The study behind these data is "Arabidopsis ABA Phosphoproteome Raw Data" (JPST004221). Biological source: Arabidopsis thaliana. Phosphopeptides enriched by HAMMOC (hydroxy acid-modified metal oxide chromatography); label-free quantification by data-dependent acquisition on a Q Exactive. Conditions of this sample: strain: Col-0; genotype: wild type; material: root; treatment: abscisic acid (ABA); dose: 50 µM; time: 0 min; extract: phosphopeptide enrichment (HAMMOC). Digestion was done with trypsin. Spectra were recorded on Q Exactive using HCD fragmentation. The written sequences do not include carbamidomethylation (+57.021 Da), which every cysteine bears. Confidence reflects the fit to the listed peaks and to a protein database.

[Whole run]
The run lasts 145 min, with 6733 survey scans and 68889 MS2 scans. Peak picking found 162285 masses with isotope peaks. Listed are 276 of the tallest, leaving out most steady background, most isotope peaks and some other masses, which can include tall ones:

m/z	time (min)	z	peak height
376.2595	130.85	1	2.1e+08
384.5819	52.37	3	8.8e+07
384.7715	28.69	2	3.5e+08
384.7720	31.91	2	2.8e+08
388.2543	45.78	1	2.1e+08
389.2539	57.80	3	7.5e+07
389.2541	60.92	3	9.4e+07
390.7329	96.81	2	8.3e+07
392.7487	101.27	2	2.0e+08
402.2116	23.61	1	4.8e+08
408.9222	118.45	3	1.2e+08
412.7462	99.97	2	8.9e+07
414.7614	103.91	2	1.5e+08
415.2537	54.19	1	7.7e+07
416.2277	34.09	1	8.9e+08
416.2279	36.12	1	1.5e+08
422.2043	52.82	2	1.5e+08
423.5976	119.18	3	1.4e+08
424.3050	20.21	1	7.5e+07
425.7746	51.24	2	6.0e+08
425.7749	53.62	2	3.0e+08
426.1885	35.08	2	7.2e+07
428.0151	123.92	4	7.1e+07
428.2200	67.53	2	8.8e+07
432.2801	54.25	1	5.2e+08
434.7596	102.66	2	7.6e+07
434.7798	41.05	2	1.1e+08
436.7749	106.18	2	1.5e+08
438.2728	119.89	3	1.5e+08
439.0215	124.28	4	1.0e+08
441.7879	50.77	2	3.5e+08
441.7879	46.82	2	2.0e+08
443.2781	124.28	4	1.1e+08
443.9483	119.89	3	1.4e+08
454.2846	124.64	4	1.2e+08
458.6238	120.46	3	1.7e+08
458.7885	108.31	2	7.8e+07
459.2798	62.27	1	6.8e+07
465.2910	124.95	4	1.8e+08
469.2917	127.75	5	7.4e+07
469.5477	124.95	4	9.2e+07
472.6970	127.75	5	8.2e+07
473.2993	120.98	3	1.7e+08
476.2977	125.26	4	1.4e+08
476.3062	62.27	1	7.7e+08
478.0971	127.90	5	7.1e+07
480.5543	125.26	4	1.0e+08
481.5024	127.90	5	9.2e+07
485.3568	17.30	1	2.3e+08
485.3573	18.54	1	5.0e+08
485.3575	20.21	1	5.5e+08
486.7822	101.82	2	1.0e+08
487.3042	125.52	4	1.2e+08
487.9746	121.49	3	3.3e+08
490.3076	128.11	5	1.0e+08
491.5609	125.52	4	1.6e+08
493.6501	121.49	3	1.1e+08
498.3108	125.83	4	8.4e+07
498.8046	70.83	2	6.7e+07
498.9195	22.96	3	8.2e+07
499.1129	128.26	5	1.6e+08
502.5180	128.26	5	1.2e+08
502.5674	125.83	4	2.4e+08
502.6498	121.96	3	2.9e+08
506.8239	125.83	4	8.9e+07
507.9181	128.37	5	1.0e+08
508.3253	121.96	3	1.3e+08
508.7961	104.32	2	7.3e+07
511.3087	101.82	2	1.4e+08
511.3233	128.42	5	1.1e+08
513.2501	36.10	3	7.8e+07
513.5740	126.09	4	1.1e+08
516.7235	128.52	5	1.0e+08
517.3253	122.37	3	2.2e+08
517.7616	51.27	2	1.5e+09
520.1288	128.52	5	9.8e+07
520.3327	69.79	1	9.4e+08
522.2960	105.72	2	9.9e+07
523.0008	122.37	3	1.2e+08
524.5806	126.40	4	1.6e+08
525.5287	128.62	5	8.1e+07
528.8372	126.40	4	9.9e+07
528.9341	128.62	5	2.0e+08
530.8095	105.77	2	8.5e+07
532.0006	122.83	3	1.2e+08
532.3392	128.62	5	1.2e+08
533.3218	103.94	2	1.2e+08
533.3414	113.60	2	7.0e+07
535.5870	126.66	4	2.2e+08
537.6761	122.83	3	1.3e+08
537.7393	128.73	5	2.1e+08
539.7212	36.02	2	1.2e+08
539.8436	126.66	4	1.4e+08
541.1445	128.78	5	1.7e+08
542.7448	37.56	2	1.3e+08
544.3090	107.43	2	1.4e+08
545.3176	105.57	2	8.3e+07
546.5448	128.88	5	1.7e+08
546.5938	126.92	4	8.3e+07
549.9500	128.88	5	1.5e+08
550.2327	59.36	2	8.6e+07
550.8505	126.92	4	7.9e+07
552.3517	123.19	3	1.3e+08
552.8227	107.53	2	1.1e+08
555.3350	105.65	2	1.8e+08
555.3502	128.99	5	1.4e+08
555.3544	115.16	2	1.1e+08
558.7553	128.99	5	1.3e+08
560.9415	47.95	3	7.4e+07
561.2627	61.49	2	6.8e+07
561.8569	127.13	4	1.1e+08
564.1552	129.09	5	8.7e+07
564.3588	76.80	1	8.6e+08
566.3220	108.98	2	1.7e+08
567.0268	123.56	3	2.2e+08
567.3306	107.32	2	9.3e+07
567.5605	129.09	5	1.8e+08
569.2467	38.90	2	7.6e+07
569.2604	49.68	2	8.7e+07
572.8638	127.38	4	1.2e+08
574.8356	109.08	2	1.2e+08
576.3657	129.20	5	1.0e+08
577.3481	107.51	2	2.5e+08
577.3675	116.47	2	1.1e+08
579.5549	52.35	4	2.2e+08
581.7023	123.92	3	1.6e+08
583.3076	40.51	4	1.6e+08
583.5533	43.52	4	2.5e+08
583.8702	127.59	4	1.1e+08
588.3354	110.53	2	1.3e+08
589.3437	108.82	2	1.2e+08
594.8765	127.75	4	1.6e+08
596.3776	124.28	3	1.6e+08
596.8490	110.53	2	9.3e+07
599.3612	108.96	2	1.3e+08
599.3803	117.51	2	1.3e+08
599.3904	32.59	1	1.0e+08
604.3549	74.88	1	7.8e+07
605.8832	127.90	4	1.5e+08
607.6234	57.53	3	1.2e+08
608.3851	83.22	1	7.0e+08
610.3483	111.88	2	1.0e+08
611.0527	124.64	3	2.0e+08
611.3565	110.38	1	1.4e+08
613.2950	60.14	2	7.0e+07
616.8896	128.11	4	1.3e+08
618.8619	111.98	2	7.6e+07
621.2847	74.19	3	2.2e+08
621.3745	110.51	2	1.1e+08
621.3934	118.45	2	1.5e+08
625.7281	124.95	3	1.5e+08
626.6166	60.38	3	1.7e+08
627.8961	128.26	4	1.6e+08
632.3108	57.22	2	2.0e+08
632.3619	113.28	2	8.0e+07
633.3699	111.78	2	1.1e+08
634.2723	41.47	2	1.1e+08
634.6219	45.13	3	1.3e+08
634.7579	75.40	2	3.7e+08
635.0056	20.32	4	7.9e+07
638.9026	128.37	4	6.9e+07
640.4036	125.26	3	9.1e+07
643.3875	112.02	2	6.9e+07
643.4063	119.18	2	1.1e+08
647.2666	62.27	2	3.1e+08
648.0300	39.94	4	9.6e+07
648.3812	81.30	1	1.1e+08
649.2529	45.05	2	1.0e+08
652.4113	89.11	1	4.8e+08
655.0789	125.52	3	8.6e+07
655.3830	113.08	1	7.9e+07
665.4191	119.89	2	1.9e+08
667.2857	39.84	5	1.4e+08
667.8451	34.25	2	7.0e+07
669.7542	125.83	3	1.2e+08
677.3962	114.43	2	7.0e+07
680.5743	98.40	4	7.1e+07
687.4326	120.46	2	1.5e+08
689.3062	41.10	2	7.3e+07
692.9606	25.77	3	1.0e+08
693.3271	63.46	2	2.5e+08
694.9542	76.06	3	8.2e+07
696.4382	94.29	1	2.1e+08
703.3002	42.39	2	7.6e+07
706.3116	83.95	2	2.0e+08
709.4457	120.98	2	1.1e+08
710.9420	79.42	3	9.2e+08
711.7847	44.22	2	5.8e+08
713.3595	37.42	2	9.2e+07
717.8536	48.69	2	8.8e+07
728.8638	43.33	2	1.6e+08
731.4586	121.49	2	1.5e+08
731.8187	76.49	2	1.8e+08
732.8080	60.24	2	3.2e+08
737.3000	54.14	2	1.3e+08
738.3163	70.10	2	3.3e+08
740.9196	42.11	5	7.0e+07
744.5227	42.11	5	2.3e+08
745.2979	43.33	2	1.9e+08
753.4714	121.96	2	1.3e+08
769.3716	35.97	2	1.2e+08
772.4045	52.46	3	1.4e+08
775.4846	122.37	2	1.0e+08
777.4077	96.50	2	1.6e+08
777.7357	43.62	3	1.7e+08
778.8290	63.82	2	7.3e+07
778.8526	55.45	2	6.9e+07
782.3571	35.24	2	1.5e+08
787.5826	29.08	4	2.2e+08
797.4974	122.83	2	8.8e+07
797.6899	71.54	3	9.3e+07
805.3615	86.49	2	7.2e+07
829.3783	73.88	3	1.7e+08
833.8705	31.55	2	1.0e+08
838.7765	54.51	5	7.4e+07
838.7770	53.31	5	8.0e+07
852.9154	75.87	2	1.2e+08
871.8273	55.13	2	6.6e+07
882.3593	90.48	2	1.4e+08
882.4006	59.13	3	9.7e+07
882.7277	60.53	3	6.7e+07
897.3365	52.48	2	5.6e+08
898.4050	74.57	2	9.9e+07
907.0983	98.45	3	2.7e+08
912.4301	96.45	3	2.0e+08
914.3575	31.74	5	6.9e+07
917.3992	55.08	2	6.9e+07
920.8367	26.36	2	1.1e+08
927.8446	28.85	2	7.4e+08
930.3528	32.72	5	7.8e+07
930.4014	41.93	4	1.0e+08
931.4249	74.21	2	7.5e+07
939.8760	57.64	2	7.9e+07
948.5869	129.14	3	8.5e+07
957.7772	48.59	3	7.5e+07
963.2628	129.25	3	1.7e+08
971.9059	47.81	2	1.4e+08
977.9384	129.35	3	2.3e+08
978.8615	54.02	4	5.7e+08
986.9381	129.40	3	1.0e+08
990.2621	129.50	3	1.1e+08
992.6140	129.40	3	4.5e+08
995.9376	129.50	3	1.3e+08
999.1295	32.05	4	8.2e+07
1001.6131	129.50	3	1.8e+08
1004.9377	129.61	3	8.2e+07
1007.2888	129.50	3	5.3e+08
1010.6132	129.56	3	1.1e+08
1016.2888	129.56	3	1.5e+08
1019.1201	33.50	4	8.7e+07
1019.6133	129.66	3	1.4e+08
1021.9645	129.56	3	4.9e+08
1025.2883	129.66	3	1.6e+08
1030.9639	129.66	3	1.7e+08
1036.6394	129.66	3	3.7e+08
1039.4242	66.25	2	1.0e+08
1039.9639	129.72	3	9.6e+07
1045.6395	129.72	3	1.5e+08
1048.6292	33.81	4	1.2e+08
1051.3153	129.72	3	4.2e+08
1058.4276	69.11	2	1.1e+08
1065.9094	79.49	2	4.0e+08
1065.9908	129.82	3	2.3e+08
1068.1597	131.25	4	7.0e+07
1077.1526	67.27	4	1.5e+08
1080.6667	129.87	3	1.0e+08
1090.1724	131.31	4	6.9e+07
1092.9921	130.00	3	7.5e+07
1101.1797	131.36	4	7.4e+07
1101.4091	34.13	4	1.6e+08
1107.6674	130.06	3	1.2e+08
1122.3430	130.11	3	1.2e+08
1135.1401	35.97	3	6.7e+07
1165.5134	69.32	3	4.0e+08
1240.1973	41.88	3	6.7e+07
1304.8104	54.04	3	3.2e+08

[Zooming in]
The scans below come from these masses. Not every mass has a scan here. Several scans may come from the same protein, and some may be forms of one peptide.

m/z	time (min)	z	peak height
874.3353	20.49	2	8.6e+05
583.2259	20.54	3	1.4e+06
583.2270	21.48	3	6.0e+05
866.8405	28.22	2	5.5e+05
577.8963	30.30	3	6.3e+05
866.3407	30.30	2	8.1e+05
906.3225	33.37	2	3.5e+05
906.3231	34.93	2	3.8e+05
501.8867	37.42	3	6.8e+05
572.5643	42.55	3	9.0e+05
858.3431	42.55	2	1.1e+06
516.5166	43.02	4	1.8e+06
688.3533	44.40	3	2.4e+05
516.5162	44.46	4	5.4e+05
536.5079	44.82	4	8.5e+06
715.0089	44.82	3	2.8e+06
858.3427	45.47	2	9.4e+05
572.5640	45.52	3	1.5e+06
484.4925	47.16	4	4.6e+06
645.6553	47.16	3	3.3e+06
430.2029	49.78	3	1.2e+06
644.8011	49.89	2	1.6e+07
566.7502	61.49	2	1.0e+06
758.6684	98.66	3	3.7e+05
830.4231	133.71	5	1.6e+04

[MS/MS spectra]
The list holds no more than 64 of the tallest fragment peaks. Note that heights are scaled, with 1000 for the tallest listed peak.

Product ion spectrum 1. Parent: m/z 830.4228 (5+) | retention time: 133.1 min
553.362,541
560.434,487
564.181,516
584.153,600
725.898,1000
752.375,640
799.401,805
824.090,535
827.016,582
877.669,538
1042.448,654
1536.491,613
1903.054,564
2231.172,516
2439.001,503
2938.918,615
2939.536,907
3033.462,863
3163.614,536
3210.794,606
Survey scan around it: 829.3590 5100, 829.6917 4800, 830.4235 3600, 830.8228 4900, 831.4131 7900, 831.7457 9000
Best candidate: no reliable match

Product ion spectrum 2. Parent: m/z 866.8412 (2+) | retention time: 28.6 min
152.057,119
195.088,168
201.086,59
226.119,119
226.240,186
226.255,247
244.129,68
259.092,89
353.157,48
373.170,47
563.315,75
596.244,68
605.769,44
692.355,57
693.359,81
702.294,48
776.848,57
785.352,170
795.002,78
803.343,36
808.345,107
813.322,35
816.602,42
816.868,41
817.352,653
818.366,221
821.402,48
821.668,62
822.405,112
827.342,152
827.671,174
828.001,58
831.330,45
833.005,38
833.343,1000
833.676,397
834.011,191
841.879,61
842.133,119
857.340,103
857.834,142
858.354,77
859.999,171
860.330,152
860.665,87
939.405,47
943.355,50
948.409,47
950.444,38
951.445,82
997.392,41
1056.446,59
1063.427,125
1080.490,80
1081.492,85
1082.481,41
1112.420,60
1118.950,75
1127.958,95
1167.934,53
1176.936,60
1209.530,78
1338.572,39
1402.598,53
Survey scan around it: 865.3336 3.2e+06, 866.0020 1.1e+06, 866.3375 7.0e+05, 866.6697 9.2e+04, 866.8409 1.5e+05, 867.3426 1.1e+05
Best candidate: HGSAGADSEMLSM(ox)S(ph)QK picked at isotope +1
Posterior probability: 30%
Close rivals: HGSAGADSEMLS(ph)M(ox)SQK picked at isotope +1, probability 20%
The peaks do not settle the modification site.
Peaks accounted for under the best match:
195.088  b2
353.157  b4
596.244  b7
817.352  precursor-H3PO4++
857.340  precursor-H2O++
857.834  precursor-NH3++
943.355  b10
1056.446  b11

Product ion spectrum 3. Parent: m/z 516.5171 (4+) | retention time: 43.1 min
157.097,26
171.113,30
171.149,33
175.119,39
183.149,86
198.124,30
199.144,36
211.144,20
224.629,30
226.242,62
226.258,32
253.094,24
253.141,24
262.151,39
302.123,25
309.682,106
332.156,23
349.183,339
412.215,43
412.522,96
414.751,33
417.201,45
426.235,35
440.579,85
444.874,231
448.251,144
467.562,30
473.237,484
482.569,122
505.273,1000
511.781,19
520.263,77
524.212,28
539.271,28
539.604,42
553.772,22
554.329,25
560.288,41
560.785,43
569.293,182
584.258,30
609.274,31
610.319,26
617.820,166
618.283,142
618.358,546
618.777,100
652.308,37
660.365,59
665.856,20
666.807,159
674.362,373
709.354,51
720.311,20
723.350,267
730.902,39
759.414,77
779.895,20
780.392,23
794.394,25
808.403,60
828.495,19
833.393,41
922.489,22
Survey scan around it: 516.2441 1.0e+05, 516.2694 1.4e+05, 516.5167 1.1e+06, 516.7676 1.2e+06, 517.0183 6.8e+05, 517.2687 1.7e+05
Best candidate: KS(ph)IDKPPHHDPILGVSSR
Posterior probability: 99%
Peaks accounted for:
157.097  internal GV
171.113  internal LG
175.119  y1
183.149  internal PI-CO
198.124  b2-H3PO4
211.144  internal PI
224.629  y4++
253.094  internal HD
253.141  y5++
262.151  y2
309.682  y6++
332.156  y3-NH3
349.183  y3
412.522  b10+++
414.751  y8++
426.235  b4-H3PO4
444.874  b11+++
448.251  y4
482.569  b12+++
505.273  y5
511.781  b9-H3PO4++
520.263  b13+++
524.212  b4
539.271  b14+++
539.604  b14+++ M+1
554.329  b5-H3PO4
569.293  b10-H3PO4++
584.258  internal PPHHD
609.274  b10-H2O++
617.820  b11-H3PO4++
618.283  b10++
618.358  y6
652.308  b5
666.807  b11++
674.362  b12-H3PO4++
723.350  b12++
730.902  b13-H3PO4++
759.414  b14-H3PO4++
779.895  b13++
780.392  b13++ M+1
808.403  b14++
828.495  y8

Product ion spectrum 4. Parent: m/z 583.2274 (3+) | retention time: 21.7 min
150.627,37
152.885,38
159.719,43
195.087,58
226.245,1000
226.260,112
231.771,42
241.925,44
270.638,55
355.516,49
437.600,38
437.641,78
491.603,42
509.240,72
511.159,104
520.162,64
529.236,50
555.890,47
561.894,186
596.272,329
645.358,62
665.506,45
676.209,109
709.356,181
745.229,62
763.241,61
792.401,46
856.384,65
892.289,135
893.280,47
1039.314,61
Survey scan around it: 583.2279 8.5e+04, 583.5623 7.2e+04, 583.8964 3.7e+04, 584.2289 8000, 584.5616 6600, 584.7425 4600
Best candidate: HGS(ph)AGADSEM(ox)LSM(ox)SQK
Posterior probability: 90%
Peaks accounted for:
195.087  b2
437.641  b9-H2O++
509.240  y4
511.159  b10-H2O++
520.162  b10++
561.894  precursor-CH4SO+++
596.272  y5
645.358  y6-CH4SO
676.209  b7
709.356  y6
745.229  b8-H2O
763.241  b8
856.384  y7
892.289  b9
1039.314  b10

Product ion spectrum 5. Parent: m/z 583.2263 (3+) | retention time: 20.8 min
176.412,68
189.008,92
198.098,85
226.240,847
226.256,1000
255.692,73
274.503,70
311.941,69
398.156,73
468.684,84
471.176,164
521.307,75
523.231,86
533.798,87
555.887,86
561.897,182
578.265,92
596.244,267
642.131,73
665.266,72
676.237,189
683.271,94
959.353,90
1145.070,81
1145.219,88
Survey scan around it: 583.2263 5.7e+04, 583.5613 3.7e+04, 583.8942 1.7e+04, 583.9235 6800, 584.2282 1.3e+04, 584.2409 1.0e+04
Best candidate: HGSAGADSEM(ox)LSM(ox)S(ph)QK
Posterior probability: 50%
Close rivals: HGSAGADSEM(ox)LS(ph)M(ox)SQK, probability 40%
The peaks do not settle the modification site.
Peaks accounted for under the best match:
468.684  y7++
471.176  b10-H2O++
561.897  precursor-CH4SO+++
578.265  y5-H3PO4
596.244  b7
665.266  b8-H2O
676.237  y5
683.271  b8
959.353  b10

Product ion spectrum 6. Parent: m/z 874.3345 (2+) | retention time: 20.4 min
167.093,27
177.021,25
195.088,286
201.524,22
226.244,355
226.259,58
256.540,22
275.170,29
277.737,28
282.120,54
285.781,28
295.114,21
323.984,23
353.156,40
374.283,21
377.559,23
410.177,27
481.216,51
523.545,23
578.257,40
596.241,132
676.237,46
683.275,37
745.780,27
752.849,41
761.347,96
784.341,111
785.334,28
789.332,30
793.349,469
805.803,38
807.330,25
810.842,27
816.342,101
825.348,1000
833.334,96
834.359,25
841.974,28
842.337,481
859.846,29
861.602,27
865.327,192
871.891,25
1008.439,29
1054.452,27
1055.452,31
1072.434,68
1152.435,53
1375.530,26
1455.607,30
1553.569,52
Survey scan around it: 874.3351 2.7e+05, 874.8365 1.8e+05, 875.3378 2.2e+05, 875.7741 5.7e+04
Best candidate: HGSAGADSEM(ox)LSM(ox)S(ph)QK
Posterior probability: 70%
Close rivals: HGSAGADSEM(ox)LS(ph)M(ox)SQK, probability 30%
The peaks do not settle the modification site.
Peaks accounted for under the best match:
167.093  a2
195.088  b2
275.170  y2
282.120  b3
353.156  b4
410.177  b5
481.216  b6
578.257  y5-H3PO4
596.241  b7
676.237  y5
683.275  b8
789.332  y6
805.803  y15++
825.348  precursor-H3PO4++
842.337  precursor-CH4SO++
865.327  precursor-H2O++
1008.439  b11-CH4SO
1054.452  y9-H3PO4
1055.452  y9-H3PO4 M+1
1072.434  b11
1152.435  y9
1375.530  b14-H3PO4
1455.607  y14-H3PO4
1553.569  y14

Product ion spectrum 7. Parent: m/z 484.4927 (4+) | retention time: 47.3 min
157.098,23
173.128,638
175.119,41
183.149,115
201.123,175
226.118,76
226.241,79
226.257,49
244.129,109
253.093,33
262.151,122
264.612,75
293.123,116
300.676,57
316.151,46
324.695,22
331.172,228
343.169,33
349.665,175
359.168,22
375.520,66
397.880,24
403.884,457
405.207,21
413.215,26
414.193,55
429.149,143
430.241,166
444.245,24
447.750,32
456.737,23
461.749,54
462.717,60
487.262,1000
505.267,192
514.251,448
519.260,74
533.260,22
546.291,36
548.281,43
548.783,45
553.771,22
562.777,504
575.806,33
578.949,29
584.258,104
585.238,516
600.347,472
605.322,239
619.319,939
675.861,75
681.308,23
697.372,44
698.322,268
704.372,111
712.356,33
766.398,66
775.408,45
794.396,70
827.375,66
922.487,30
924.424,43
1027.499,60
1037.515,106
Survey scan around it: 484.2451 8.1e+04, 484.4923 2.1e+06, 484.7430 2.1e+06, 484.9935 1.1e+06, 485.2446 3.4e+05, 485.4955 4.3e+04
Best candidate: SIDKPPHHDPILGVS(ph)SR
Posterior probability: 90%
Close rivals: SIDKPPHHDPILGVSS(ph)R, probability 5%
The peaks do not settle the modification site.
Peaks accounted for under the best match:
157.098  internal GV
173.128  a2
175.119  y1
201.123  b2
244.129  internal DK
253.093  internal HD
262.151  y2
264.612  y4++
293.123  y5++
300.676  y6-H3PO4++
316.151  b3
331.172  y3-H3PO4
343.169  b9+++
349.665  y6++
375.520  b10+++
413.215  b11+++
429.149  y3
430.241  y4-H3PO4
444.245  b4
456.737  b8++
487.262  y5-H3PO4
514.251  b9++
553.771  b10-H2O++
562.777  b10++
578.949  y15+++
584.258  internal PPHHD
585.238  y5
600.347  y6-H3PO4
619.319  b11++
675.861  b12++
681.308  internal PPHHDP
697.372  y13-H3PO4++
698.322  y6
704.372  b13++
775.408  b7
1027.499  b9

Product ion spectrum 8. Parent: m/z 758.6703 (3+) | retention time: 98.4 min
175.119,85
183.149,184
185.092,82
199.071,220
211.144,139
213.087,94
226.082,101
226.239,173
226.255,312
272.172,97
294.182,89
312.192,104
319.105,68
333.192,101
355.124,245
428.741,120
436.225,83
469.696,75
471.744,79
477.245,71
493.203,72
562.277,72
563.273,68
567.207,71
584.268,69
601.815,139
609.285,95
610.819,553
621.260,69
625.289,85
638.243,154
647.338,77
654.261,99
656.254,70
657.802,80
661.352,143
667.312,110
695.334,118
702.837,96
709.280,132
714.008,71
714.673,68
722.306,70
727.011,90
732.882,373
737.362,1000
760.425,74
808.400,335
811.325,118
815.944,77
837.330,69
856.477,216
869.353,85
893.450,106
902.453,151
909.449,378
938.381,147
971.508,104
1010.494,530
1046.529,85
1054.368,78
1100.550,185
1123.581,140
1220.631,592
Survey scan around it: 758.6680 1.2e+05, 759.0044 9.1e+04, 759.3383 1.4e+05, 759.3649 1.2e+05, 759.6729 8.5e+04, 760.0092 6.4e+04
Best candidate: (ac)-SSSS(ph)PDAAQTPLTTAPYGSWK
Posterior probability: 50%
Close rivals: (ac)-SS(ph)SSPDAAQTPLTTAPYGSWK, probability 25%; (ac)-S(ph)SSSPDAAQTPLTTAPYGSWK, probability 15%; (ac)-SSS(ph)SPDAAQTPLTTAPYGSWK, probability 5%
The peaks do not settle the modification site.
Peaks accounted for under the best match:
183.149  internal PL-CO
185.092  internal PD-CO
199.071  b2-H2O
211.144  internal PL
213.087  internal PD
294.182  internal TPL-H2O
312.192  internal TPL
333.192  y2
477.245  y4
584.268  internal PDAAQT
601.815  y11-H2O++
610.819  y11++
656.254  b7-H3PO4
737.362  y6
808.400  y7
893.450  y17-H2O++
902.453  y17++
909.449  y8
1010.494  y9
1054.368  b10
1123.581  y10
1220.631  y11

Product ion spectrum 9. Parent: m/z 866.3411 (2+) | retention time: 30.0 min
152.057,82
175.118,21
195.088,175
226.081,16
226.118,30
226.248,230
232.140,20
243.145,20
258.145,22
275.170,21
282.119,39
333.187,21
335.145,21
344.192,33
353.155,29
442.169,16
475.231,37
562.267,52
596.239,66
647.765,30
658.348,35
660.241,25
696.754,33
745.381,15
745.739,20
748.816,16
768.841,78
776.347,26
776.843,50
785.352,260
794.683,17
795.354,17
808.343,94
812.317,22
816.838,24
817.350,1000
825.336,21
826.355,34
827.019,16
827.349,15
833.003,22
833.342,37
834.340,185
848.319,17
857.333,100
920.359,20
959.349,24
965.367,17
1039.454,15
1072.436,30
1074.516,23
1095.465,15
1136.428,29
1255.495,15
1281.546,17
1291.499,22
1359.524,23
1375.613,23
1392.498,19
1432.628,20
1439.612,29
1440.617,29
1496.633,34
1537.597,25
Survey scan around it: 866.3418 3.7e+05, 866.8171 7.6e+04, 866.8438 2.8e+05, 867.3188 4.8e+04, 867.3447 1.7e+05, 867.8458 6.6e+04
Best candidate: HGSAGADSEM(ox)LSMS(ph)QK
Posterior probability: 98%
Peaks accounted for:
195.088  b2
258.145  y2-NH3
275.170  y2
282.119  b3
335.145  b4-H2O
344.192  y3-H3PO4
353.155  b4
442.169  y3
475.231  y4-H3PO4
562.267  y5-H3PO4
596.239  b7
660.241  y5
748.816  y15-H3PO4++
812.317  b9
817.350  precursor-H3PO4++
834.340  precursor-CH4SO++
857.333  precursor-H2O++
920.359  y7
959.349  b10
1072.436  b11
1095.465  b12-CH4SO
1136.428  y9
1281.546  y12-H3PO4
1359.524  b14-H3PO4
1439.612  y14-H3PO4
1440.617  y14-H3PO4 M+1
1496.633  y15-H3PO4
1537.597  y14

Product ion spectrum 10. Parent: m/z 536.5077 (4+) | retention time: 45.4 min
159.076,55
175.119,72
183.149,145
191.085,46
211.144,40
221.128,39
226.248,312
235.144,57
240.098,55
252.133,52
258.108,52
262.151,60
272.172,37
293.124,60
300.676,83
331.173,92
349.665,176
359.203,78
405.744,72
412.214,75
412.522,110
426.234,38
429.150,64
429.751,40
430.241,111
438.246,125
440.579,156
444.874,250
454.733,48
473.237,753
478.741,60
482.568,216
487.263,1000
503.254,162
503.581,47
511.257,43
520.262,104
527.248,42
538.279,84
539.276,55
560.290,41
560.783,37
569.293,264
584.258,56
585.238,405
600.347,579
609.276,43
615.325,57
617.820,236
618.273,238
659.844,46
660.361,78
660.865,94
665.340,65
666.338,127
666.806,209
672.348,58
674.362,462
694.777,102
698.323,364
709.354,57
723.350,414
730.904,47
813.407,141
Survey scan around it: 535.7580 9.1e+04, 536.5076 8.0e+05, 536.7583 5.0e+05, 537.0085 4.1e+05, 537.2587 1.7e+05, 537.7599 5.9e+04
Compared with scan 3, this peptide measures about 79.96 Da heavier. Shared peaks include that scan's b11++, b11+++, b12++, b12+++, b13+++, b14+++, y1 and y2. Shifted by that mass, divided by the ion's charge: that scan's y3 to 429.150, y5 to 585.238, y5++ to 293.124, y6 to 698.323, y6++ to 349.665.
Best candidate: KS(ph)IDKPPHHDPILGVS(ph)SR
Posterior probability: 85%
Close rivals: KS(ph)IDKPPHHDPILGVSS(ph)R, probability 15%
The peaks do not settle the modification site.
Peaks accounted for under the best match:
175.119  y1
183.149  internal PI-CO
211.144  internal PI
262.151  y2
293.124  y5++
300.676  y6-H3PO4++
331.173  y3-H3PO4
349.665  y6++
405.744  y8-H3PO4++
412.522  b10+++
426.234  b4-H3PO4
429.150  y3
430.241  y4-H3PO4
444.874  b11+++
454.733  y8++
482.568  b12+++
487.263  y5-H3PO4
520.262  b13+++
539.276  b14+++
569.293  b10-H3PO4++
584.258  internal PPHHD
585.238  y5
600.347  y6-H3PO4
609.276  b10-H2O++
617.820  b11-H3PO4++
666.806  b11++
674.362  b12-H3PO4++
698.323  y6
723.350  b12++
730.904  b13-H3PO4++

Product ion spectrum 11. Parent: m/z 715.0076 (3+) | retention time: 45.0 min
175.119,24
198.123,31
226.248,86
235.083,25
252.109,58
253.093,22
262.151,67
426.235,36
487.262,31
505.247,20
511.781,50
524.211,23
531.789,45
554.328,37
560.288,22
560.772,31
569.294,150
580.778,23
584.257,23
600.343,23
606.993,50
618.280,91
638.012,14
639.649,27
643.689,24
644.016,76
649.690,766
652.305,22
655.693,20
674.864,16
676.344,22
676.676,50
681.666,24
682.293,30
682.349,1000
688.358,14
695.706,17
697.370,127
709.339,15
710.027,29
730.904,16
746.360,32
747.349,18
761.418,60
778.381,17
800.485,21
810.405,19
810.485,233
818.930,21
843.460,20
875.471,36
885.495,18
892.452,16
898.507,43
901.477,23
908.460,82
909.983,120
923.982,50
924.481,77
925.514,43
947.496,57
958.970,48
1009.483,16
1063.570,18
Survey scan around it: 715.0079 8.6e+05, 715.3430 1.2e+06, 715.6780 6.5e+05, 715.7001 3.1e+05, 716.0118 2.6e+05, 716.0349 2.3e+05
Against scan 3, this peptide measures about 79.96 Da heavier. Shared peaks include scan 3's b4, b5, b10++, y1 and y2. Shifted by that mass: that scan's y8 to 908.460.
Best candidate: KS(ph)IDKPPHHDPILGVS(ph)SR
Posterior probability: 95%
Peaks accounted for:
175.119  y1
198.123  b2-H3PO4
253.093  internal HD
262.151  y2
426.235  b4-H3PO4
487.262  y5-H3PO4
511.781  b9-H3PO4++
524.211  b4
531.789  y10-H3PO4++
554.328  b5-H3PO4
560.772  b9++
569.294  b10-H3PO4++
580.778  y10++
584.257  internal PPHHD
600.343  y6-H3PO4
618.280  b10++
652.305  b5
682.349  precursor-H3PO4+++
697.370  y13-H3PO4++
709.339  precursor-NH3+++
730.904  b13-H3PO4++
746.360  y13++
761.418  y14-H3PO4++
810.405  y14++
810.485  y8-H3PO4
818.930  y15-H3PO4++
875.471  y16-H3PO4++
885.495  b8-H3PO4
892.452  b16-H3PO4++
908.460  y8
925.514  y9-H3PO4
958.970  y17-H3PO4++

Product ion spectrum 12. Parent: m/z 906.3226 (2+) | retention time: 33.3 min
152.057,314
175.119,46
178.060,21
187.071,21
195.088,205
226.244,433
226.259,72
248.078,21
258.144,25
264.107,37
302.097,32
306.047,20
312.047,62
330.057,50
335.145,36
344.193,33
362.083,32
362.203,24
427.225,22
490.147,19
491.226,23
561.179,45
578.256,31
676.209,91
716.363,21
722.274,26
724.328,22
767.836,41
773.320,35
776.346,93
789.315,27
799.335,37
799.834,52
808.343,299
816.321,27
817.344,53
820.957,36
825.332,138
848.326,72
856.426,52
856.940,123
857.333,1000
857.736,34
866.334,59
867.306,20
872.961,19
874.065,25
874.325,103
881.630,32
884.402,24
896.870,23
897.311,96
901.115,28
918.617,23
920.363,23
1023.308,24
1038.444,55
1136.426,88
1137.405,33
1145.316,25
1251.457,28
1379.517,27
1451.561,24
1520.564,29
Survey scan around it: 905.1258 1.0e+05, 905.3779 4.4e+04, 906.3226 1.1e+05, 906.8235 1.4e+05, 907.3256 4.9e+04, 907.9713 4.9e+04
Relative to scan 4, this peptide measures about 63.97 Da heavier. Recurring here: scan 4's b2 and b7. Moved by the same mass: that scan's y7 to 920.363.
Best candidate: HGS(ph)AGADSEMLS(ph)M(ox)SQK
Posterior probability: 60%
Close rivals: HGS(ph)AGADSEMLSM(ox)S(ph)QK, probability 35%
The peaks do not settle the modification site.
Peaks accounted for under the best match:
187.071  internal AD
195.088  b2
258.144  y2-NH3
264.107  b3-H3PO4
335.145  b4-H3PO4
344.193  y3-H2O
362.083  b3
362.203  y3
490.147  b5
491.226  y4-H2O
561.179  b6
578.256  y5-H3PO4
676.209  b7
789.315  y6
857.333  precursor-H3PO4++
874.325  precursor-CH4SO++
897.311  precursor-H2O++
920.363  y7
1023.308  b10
1038.444  b11-H3PO4
1136.426  b11
1251.457  y10
1379.517  y12

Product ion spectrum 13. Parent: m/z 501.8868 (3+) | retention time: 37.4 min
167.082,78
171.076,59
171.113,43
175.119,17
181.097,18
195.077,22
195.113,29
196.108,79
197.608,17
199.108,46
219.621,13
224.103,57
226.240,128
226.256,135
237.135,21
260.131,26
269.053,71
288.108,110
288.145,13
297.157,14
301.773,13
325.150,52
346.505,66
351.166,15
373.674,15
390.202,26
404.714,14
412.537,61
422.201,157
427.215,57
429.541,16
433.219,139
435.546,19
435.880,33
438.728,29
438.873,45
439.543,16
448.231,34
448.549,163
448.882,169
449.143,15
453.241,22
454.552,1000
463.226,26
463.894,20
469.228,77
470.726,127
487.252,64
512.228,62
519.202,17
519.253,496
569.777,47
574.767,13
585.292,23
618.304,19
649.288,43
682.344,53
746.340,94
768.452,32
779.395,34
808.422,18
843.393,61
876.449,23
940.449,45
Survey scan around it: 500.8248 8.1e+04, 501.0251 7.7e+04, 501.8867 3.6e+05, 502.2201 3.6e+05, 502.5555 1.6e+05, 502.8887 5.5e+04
Best candidate: unidentified

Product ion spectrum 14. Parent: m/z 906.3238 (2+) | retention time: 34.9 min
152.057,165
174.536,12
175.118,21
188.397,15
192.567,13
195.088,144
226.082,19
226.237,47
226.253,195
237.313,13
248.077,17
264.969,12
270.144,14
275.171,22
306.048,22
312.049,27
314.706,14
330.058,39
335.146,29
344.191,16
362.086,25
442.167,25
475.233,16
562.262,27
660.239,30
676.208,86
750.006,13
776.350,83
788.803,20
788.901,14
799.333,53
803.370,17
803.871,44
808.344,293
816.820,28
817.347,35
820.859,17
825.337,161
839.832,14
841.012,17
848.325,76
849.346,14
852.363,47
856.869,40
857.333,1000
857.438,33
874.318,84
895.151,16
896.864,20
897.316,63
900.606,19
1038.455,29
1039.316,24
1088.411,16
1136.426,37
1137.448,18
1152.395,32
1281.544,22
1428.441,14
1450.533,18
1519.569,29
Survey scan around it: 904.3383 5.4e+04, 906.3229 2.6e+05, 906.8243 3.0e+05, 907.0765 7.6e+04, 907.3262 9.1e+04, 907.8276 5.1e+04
Relative to scan 4, this peptide measures about 63.97 Da heavier. Recurring here: that scan's b2, b7 and b10. Shifted by that mass: that scan's y5 to 660.239.
Best candidate: HGS(ph)AGADSEM(ox)LSMS(ph)QK
Posterior probability: 98%
Peaks accounted for:
195.088  b2
275.171  y2
335.146  b4-H3PO4
344.191  y3-H3PO4
362.086  b3
442.167  y3
475.233  y4-H3PO4
562.262  y5-H3PO4
660.239  y5
676.208  b7
788.803  y15-H3PO4++
857.333  precursor-H3PO4++
874.318  precursor-CH4SO++
897.316  precursor-H2O++
1038.455  y9-H3PO4
1039.316  b10
1136.426  y9
1152.395  b11
1281.544  y12-H3PO4
1450.533  y13
1519.569  y14-H3PO4

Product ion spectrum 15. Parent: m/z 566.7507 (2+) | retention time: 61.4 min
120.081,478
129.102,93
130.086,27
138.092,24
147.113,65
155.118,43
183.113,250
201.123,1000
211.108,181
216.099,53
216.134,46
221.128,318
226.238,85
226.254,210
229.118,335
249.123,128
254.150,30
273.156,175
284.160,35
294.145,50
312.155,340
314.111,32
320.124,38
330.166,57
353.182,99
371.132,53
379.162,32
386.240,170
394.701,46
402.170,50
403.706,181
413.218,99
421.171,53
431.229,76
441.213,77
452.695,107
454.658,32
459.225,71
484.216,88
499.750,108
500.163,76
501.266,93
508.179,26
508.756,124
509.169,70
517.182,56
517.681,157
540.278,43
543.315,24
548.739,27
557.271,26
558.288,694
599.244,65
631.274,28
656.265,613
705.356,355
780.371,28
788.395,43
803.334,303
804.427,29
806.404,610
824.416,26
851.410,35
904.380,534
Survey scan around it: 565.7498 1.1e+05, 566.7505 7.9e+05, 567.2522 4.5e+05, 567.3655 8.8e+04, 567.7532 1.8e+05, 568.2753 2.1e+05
Best candidate: EVTFGDLGS(ph)K
Posterior probability: 99%
Peaks accounted for:
120.081  immonium F
129.102  y1-H2O
130.086  y1-NH3
147.113  y1
201.123  a2
211.108  b2-H2O
216.134  y2-H3PO4
221.128  internal TF-CO
229.118  b2
249.123  internal TF
273.156  y3-H3PO4
312.155  b3-H2O
314.111  y2
320.124  y6-NH3++
330.166  b3
353.182  y7-H3PO4++
371.132  y3
386.240  y4-H3PO4
402.170  y7++
403.706  y8-H3PO4++
421.171  internal TFGD
452.695  y8++
459.225  b4-H2O
484.216  y4
501.266  y5-H3PO4
558.288  y6-H3PO4
599.244  y5
631.274  b6-H2O
656.265  y6
705.356  y7-H3PO4
803.334  y7
806.404  y8-H3PO4
904.380  y8

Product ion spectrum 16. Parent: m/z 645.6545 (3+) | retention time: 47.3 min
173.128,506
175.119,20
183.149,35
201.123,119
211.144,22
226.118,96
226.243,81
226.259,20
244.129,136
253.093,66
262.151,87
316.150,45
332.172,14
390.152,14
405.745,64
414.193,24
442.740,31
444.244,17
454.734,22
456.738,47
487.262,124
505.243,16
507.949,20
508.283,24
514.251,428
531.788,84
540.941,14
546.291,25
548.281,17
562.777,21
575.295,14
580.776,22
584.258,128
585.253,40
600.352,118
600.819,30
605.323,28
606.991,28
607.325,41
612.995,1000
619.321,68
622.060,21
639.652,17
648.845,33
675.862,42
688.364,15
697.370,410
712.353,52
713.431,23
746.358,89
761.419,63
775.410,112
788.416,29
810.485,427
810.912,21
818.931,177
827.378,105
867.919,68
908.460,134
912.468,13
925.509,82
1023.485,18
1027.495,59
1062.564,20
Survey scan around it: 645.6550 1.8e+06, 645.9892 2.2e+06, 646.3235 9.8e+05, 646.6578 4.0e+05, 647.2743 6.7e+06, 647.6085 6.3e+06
The same neutral mass as scan 7, in a different charge state and at about the same time. The peaks in common include scan 7's b8++, b9, b9++, b10++, b11++, b12++, y1 and y2.
Best candidate: SIDKPPHHDPILGVS(ph)SR
Posterior probability: 98%
Peaks accounted for:
173.128  a2
175.119  y1
183.149  internal PI-CO
201.123  b2
211.144  internal PI
244.129  internal DK
253.093  internal HD
262.151  y2
316.150  b3
332.172  internal PPH
390.152  internal HHD
405.745  y8-H3PO4++
444.244  b4
454.734  y8++
456.738  b8++
487.262  y5-H3PO4
505.243  b9-H2O++
514.251  b9++
531.788  y10-H3PO4++
562.777  b10++
580.776  y10++
584.258  internal PPHHD
600.352  y6-H3PO4
612.995  precursor-H3PO4+++
619.321  b11++
639.652  precursor-H2O+++
648.845  y12-H3PO4++
675.862  b12++
697.370  y13-H3PO4++
713.431  y7-H3PO4
746.358  y13++
761.419  y14-H3PO4++
775.410  b7
788.416  b15-H3PO4++
810.485  y8-H3PO4
818.931  y15-H3PO4++
867.919  y15++
908.460  y8
912.468  b8
925.509  y9-H3PO4
1023.485  y9
1027.495  b9
1062.564  y10-H3PO4

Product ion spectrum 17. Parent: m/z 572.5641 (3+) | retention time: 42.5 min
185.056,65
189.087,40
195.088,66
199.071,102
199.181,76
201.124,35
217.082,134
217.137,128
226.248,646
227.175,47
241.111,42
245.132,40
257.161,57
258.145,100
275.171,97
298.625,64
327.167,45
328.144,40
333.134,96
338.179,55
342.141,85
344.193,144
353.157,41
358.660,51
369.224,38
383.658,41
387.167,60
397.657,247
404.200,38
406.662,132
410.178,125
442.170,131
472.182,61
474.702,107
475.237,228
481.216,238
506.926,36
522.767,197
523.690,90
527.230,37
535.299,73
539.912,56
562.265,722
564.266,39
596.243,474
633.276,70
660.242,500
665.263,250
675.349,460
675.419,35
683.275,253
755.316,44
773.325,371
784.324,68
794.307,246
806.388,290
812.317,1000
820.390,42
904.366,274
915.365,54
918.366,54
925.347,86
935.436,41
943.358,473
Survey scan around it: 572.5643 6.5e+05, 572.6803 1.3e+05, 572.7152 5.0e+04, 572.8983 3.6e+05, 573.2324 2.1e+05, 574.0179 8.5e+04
Against scan 9, this peptide measures about 16.00 Da lighter. Shared peaks include scan 9's b2, b4, b7, b9, y2, y3 and y5. Shifted by that mass: scan 9's b10 to 943.358, y7 to 904.366.
Best candidate: HGSAGADSEMLSMS(ph)QK
Posterior probability: 99%
Peaks accounted for:
189.087  internal SE-CO
195.088  b2
199.071  internal SE-H2O
201.124  internal LS
217.082  internal SE
217.137  internal ML-CO
241.111  b6++
245.132  internal ML
257.161  y2-H2O
258.145  y2-NH3
275.171  y2
298.625  b7++
333.134  b8-H2O++
338.179  y6-H3PO4++
342.141  b8++
344.193  y3-H3PO4
353.157  b4
387.167  y6++
397.657  b9-H2O++
406.662  b9++
410.178  b5
442.170  y3
472.182  b10++
475.237  y4-H3PO4
481.216  b6
562.265  y5-H3PO4
596.243  b7
633.276  y12-H3PO4++
660.242  y5
665.263  b8-H2O
675.349  y6-H3PO4
683.275  b8
755.316  y6-H2O
773.325  y6
784.324  a9
794.307  b9-H2O
806.388  y7-H3PO4
812.317  b9
904.366  y7
915.365  a10
925.347  b10-H2O
935.436  y8-H3PO4
943.358  b10

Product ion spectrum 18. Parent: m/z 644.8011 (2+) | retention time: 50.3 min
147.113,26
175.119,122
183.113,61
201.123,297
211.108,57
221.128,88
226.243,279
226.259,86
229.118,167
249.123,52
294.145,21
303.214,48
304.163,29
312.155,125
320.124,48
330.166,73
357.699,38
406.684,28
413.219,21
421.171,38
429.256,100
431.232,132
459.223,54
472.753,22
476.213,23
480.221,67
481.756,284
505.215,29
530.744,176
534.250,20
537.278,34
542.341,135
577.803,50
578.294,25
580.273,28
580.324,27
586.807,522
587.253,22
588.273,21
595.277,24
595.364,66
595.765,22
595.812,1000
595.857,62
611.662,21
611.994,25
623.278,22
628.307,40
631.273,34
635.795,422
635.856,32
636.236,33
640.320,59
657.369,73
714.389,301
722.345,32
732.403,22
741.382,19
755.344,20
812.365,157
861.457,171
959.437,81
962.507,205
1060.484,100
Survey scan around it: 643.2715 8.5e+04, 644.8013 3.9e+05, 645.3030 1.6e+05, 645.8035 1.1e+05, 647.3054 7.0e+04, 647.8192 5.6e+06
Relative to scan 15, the neutral mass is about 156.10 Da heavier. The peaks in common include scan 15's b2 and b3. Shifted by that mass: that scan's y1 to 303.214 (y2 here), y4 to 640.320 (y5 here), y5 to 755.344 (y6 here), y6 to 812.365 (y7 here), y7 to 959.437 (y8 here).
Best candidate: EVTFGDLGS(ph)KR
Posterior probability: 99%
Peaks accounted for:
175.119  y1
201.123  a2
211.108  b2-H2O
221.128  internal TF-CO
229.118  b2
249.123  internal TF
303.214  y2
312.155  b3-H2O
320.124  internal FGD
330.166  b3
357.699  y7-H3PO4++
406.684  y7++
421.171  internal TFGD
429.256  y4-H3PO4
431.232  y8-H3PO4++
459.223  b4-H2O
480.221  y8++
481.756  y9-H3PO4++
530.744  y9++
542.341  y5-H3PO4
580.273  y10++
595.812  precursor-H3PO4++
631.273  b6-H2O
635.795  precursor-H2O++
640.320  y5
657.369  y6-H3PO4
714.389  y7-H3PO4
755.344  y6
812.365  y7
861.457  y8-H3PO4
959.437  y8
962.507  y9-H3PO4
1060.484  y9

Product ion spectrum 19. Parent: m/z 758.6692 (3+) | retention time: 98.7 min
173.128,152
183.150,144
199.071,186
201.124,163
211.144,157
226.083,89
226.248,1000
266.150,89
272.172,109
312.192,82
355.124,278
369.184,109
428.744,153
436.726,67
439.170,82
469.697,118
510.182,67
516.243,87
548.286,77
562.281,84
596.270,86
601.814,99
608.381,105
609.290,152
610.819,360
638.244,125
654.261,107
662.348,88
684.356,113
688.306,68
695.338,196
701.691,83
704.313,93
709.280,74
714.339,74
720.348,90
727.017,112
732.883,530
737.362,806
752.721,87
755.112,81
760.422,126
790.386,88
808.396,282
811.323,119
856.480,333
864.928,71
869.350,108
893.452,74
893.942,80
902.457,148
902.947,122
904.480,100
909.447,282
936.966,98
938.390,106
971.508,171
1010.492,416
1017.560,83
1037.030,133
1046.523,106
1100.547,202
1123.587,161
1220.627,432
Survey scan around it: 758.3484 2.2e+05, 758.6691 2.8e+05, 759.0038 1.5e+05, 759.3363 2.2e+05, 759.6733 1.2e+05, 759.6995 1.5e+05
Best candidate: (ac)-SSSS(ph)PDAAQTPLTTAPYGSWK
Posterior probability: 50%
Close rivals: (ac)-SS(ph)SSPDAAQTPLTTAPYGSWK, probability 15%; (ac)-S(ph)SSSPDAAQTPLTTAPYGSWK, probability 10%
The peaks do not settle the modification site.
Peaks accounted for under the best match:
199.071  b2-H2O
312.192  internal TPL
369.184  y6++
601.814  y11-H2O++
610.819  y11++
737.362  y6
790.386  y7-H2O
808.396  y7
893.452  y17-H2O++
893.942  y17-NH3++
902.457  y17++
909.447  y8
936.966  y18-H3PO4++
1010.492  y9
1123.587  y10
1220.627  y11

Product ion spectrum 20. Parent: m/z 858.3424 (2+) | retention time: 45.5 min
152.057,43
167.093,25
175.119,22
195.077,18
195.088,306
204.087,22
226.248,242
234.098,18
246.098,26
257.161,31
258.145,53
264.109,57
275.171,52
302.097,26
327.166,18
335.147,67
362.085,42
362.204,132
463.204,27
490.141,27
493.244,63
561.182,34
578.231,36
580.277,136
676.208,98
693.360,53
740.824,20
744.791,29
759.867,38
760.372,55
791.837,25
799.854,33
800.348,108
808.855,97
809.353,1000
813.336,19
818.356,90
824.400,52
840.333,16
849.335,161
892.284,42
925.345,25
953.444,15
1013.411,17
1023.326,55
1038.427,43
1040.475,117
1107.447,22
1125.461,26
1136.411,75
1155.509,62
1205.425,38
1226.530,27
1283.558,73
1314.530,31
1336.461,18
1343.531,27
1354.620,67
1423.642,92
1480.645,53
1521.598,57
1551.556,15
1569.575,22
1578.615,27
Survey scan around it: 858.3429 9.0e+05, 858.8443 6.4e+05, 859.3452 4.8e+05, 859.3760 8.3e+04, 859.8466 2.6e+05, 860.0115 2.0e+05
Compared with scan 9, this peptide measures about 16.00 Da lighter. The peaks in common include that scan's b2 and y2. Shifted by that mass: that scan's y14 to 1521.598.
Best candidate: HGS(ph)AGADSEMLSMSQK
Posterior probability: 99%
Peaks accounted for:
167.093  a2
195.088  b2
257.161  y2-H2O
258.145  y2-NH3
264.109  b3-H3PO4
275.171  y2
335.147  b4-H3PO4
362.085  b3
362.204  y3
463.204  b6-H3PO4
490.141  b5
493.244  y4
561.182  b6
578.231  b7-H3PO4
580.277  y5
676.208  b7
693.360  y6
740.824  y15-H3PO4++
809.353  precursor-H3PO4++
824.400  y7
849.335  precursor-H2O++
892.284  b9
925.345  b10-H3PO4
953.444  y8
1023.326  b10
1038.427  b11-H3PO4
1040.475  y9
1125.461  b12-H3PO4
1136.411  b11
1155.509  y10
1205.425  b12-H2O
1226.530  y11
1283.558  y12
1336.461  b13-H2O
1343.531  b14-H3PO4
1480.645  y15-H3PO4
1521.598  y14
1551.556  b15-H2O
1569.575  b15
1578.615  y15

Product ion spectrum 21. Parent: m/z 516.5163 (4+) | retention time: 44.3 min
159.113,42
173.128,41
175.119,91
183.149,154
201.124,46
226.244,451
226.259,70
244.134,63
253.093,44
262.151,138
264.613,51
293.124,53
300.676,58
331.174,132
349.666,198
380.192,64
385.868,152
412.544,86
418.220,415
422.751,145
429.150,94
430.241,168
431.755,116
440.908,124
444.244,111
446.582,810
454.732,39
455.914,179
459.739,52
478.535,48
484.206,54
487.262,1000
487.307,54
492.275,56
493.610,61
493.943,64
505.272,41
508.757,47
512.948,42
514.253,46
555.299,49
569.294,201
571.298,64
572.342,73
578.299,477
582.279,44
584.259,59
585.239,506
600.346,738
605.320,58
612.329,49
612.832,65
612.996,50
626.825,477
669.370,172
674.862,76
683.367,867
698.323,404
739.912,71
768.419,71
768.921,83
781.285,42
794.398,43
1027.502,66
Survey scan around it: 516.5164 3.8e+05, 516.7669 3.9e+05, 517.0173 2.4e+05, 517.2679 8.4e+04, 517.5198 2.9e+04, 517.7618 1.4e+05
Compared with scan 11, this peptide measures about 79.96 Da lighter. The peaks in common include that scan's y1 and y2. Shifted by that mass, divided by the ion's charge: scan 11's b4 to 444.244, b5 to 572.342, b10++ to 578.299.
Best candidate: KSIDKPPHHDPILGVS(ph)SR
Posterior probability: 90%
Close rivals: KSIDKPPHHDPILGVSS(ph)R, probability 10%
The peaks do not settle the modification site.
Peaks accounted for under the best match:
173.128  internal SI-CO
175.119  y1
201.124  internal SI
244.134  y5-H3PO4++
253.093  internal HD
262.151  y2
264.613  y4++
293.124  y5++
300.676  y6-H3PO4++
331.174  y3-H3PO4
349.666  y6++
385.868  b10+++
418.220  b11+++
429.150  y3
430.241  y4-H3PO4
444.244  b4
454.732  y8++
455.914  b12+++
487.262  y5-H3PO4
493.610  b13+++
493.943  b13+++ M+1
569.294  b10-H2O++
572.342  b5
578.299  b10++
584.259  internal PPHHD
585.239  y5
600.346  y6-H3PO4
626.825  b11++
683.367  b12++
698.323  y6
739.912  b13++
768.419  b14++
768.921  b14++ M+1

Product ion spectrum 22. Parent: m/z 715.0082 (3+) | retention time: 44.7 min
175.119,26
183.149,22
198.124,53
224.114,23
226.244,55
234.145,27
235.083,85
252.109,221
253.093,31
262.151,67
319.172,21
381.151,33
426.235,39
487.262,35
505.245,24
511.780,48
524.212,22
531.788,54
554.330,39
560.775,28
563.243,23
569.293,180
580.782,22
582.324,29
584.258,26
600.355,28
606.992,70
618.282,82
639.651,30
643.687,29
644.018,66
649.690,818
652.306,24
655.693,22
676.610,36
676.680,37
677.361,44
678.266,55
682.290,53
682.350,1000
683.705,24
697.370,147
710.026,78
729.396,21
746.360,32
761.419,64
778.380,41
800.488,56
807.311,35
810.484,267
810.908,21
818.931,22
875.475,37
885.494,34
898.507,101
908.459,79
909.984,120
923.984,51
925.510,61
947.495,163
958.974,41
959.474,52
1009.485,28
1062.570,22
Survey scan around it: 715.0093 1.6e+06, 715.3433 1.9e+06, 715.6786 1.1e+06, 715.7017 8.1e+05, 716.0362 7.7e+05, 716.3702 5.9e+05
Same precursor as scan 11 and at about the same time. Recurring here: that scan's b4, b5, b10++, y1, y2, y8, y10++ and y13++.
Best candidate: KS(ph)IDKPPHHDPILGVS(ph)SR
Posterior probability: 90%
Close rivals: KS(ph)IDKPPHHDPILGVSS(ph)R, probability 5%
The peaks do not settle the modification site.
Peaks accounted for under the best match:
175.119  y1
198.124  b2-H3PO4
253.093  internal HD
262.151  y2
426.235  b4-H3PO4
487.262  y5-H3PO4
511.780  b9-H3PO4++
524.212  b4
531.788  y10-H3PO4++
554.330  b5-H3PO4
569.293  b10-H3PO4++
580.782  y10++
584.258  internal PPHHD
618.282  b10++
652.306  b5
682.350  precursor-H3PO4+++
697.370  y13-H3PO4++
746.360  y13++
761.419  y14-H3PO4++
810.484  y8-H3PO4
818.931  y15-H3PO4++
875.475  y16-H3PO4++
885.494  b8-H3PO4
908.459  y8
925.510  y9-H3PO4
958.974  y17-H3PO4++
959.474  y17-H3PO4++ M+1
1062.570  y10-H3PO4

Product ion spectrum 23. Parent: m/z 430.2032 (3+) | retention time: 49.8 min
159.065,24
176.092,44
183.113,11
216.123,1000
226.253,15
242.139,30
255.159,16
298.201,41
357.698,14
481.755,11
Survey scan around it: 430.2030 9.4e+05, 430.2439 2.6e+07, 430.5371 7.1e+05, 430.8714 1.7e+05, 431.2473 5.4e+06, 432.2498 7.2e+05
Best candidate: EVTFGDLGS(ph)KR
Posterior probability: 55%
Peaks accounted for:
357.698  y7-H3PO4++
481.755  y9-H3PO4++

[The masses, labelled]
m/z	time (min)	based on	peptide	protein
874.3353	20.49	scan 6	HGSAGADSEM(ox)LSM(ox)S(ph)QK (site uncertain)	ALA1
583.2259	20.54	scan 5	HGSAGADSEM(ox)LSM(ox)S(ph)QK (site uncertain)	ALA1
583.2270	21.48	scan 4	HGS(ph)AGADSEM(ox)LSM(ox)SQK	ALA1
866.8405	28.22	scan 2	HGSAGADSEMLSM(ox)S(ph)QK picked at isotope +1 (only a guess)	ALA1, if the peptide is right
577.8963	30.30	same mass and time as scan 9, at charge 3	HGSAGADSEM(ox)LSMS(ph)QK	ALA1
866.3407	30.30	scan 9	HGSAGADSEM(ox)LSMS(ph)QK	ALA1
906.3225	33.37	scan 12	HGS(ph)AGADSEMLS(ph)M(ox)SQK (site uncertain)	ALA1
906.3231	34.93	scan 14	HGS(ph)AGADSEM(ox)LSMS(ph)QK	ALA1
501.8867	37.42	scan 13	unlabelled	-
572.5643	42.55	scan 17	HGSAGADSEMLSMS(ph)QK	ALA1
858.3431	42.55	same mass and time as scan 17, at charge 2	HGSAGADSEMLSMS(ph)QK	ALA1
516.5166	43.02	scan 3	KS(ph)IDKPPHHDPILGVSSR	ALA1
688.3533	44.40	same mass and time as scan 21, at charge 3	KSIDKPPHHDPILGVS(ph)SR (site uncertain)	ALA1
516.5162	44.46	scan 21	KSIDKPPHHDPILGVS(ph)SR (site uncertain)	ALA1
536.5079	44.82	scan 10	KS(ph)IDKPPHHDPILGVS(ph)SR (site uncertain)	ALA1
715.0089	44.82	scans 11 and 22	KS(ph)IDKPPHHDPILGVS(ph)SR	ALA1
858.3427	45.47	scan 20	HGS(ph)AGADSEMLSMSQK	ALA1
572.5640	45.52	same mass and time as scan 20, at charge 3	HGS(ph)AGADSEMLSMSQK	ALA1
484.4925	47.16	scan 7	SIDKPPHHDPILGVS(ph)SR (site uncertain)	ALA1
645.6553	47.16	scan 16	SIDKPPHHDPILGVS(ph)SR	ALA1
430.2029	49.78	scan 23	EVTFGDLGS(ph)KR (uncertain)	ALA1, if the peptide is right
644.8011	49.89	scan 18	EVTFGDLGS(ph)KR	ALA1
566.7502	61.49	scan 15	EVTFGDLGS(ph)K	ALA1
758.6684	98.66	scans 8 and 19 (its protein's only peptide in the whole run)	(ac)-SSSS(ph)PDAAQTPLTTAPYGSWK (uncertain)	MAB16.20, if the peptide is right (rests on one peptide)
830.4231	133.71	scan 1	unlabelled	-

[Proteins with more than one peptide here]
- Scans 3, 4, 5, 6, 7, 9, 10, 11, 12, 14, 15, 16, 17, 18, 20, 21 and 22: 5 peptides of Phospholipid-transporting ATPase 1 (ALA1, P98204). These scans cover residues 5-22, 32-42 and 45-60 of its 1158 residues. Scans 2 and 23 may belong here too.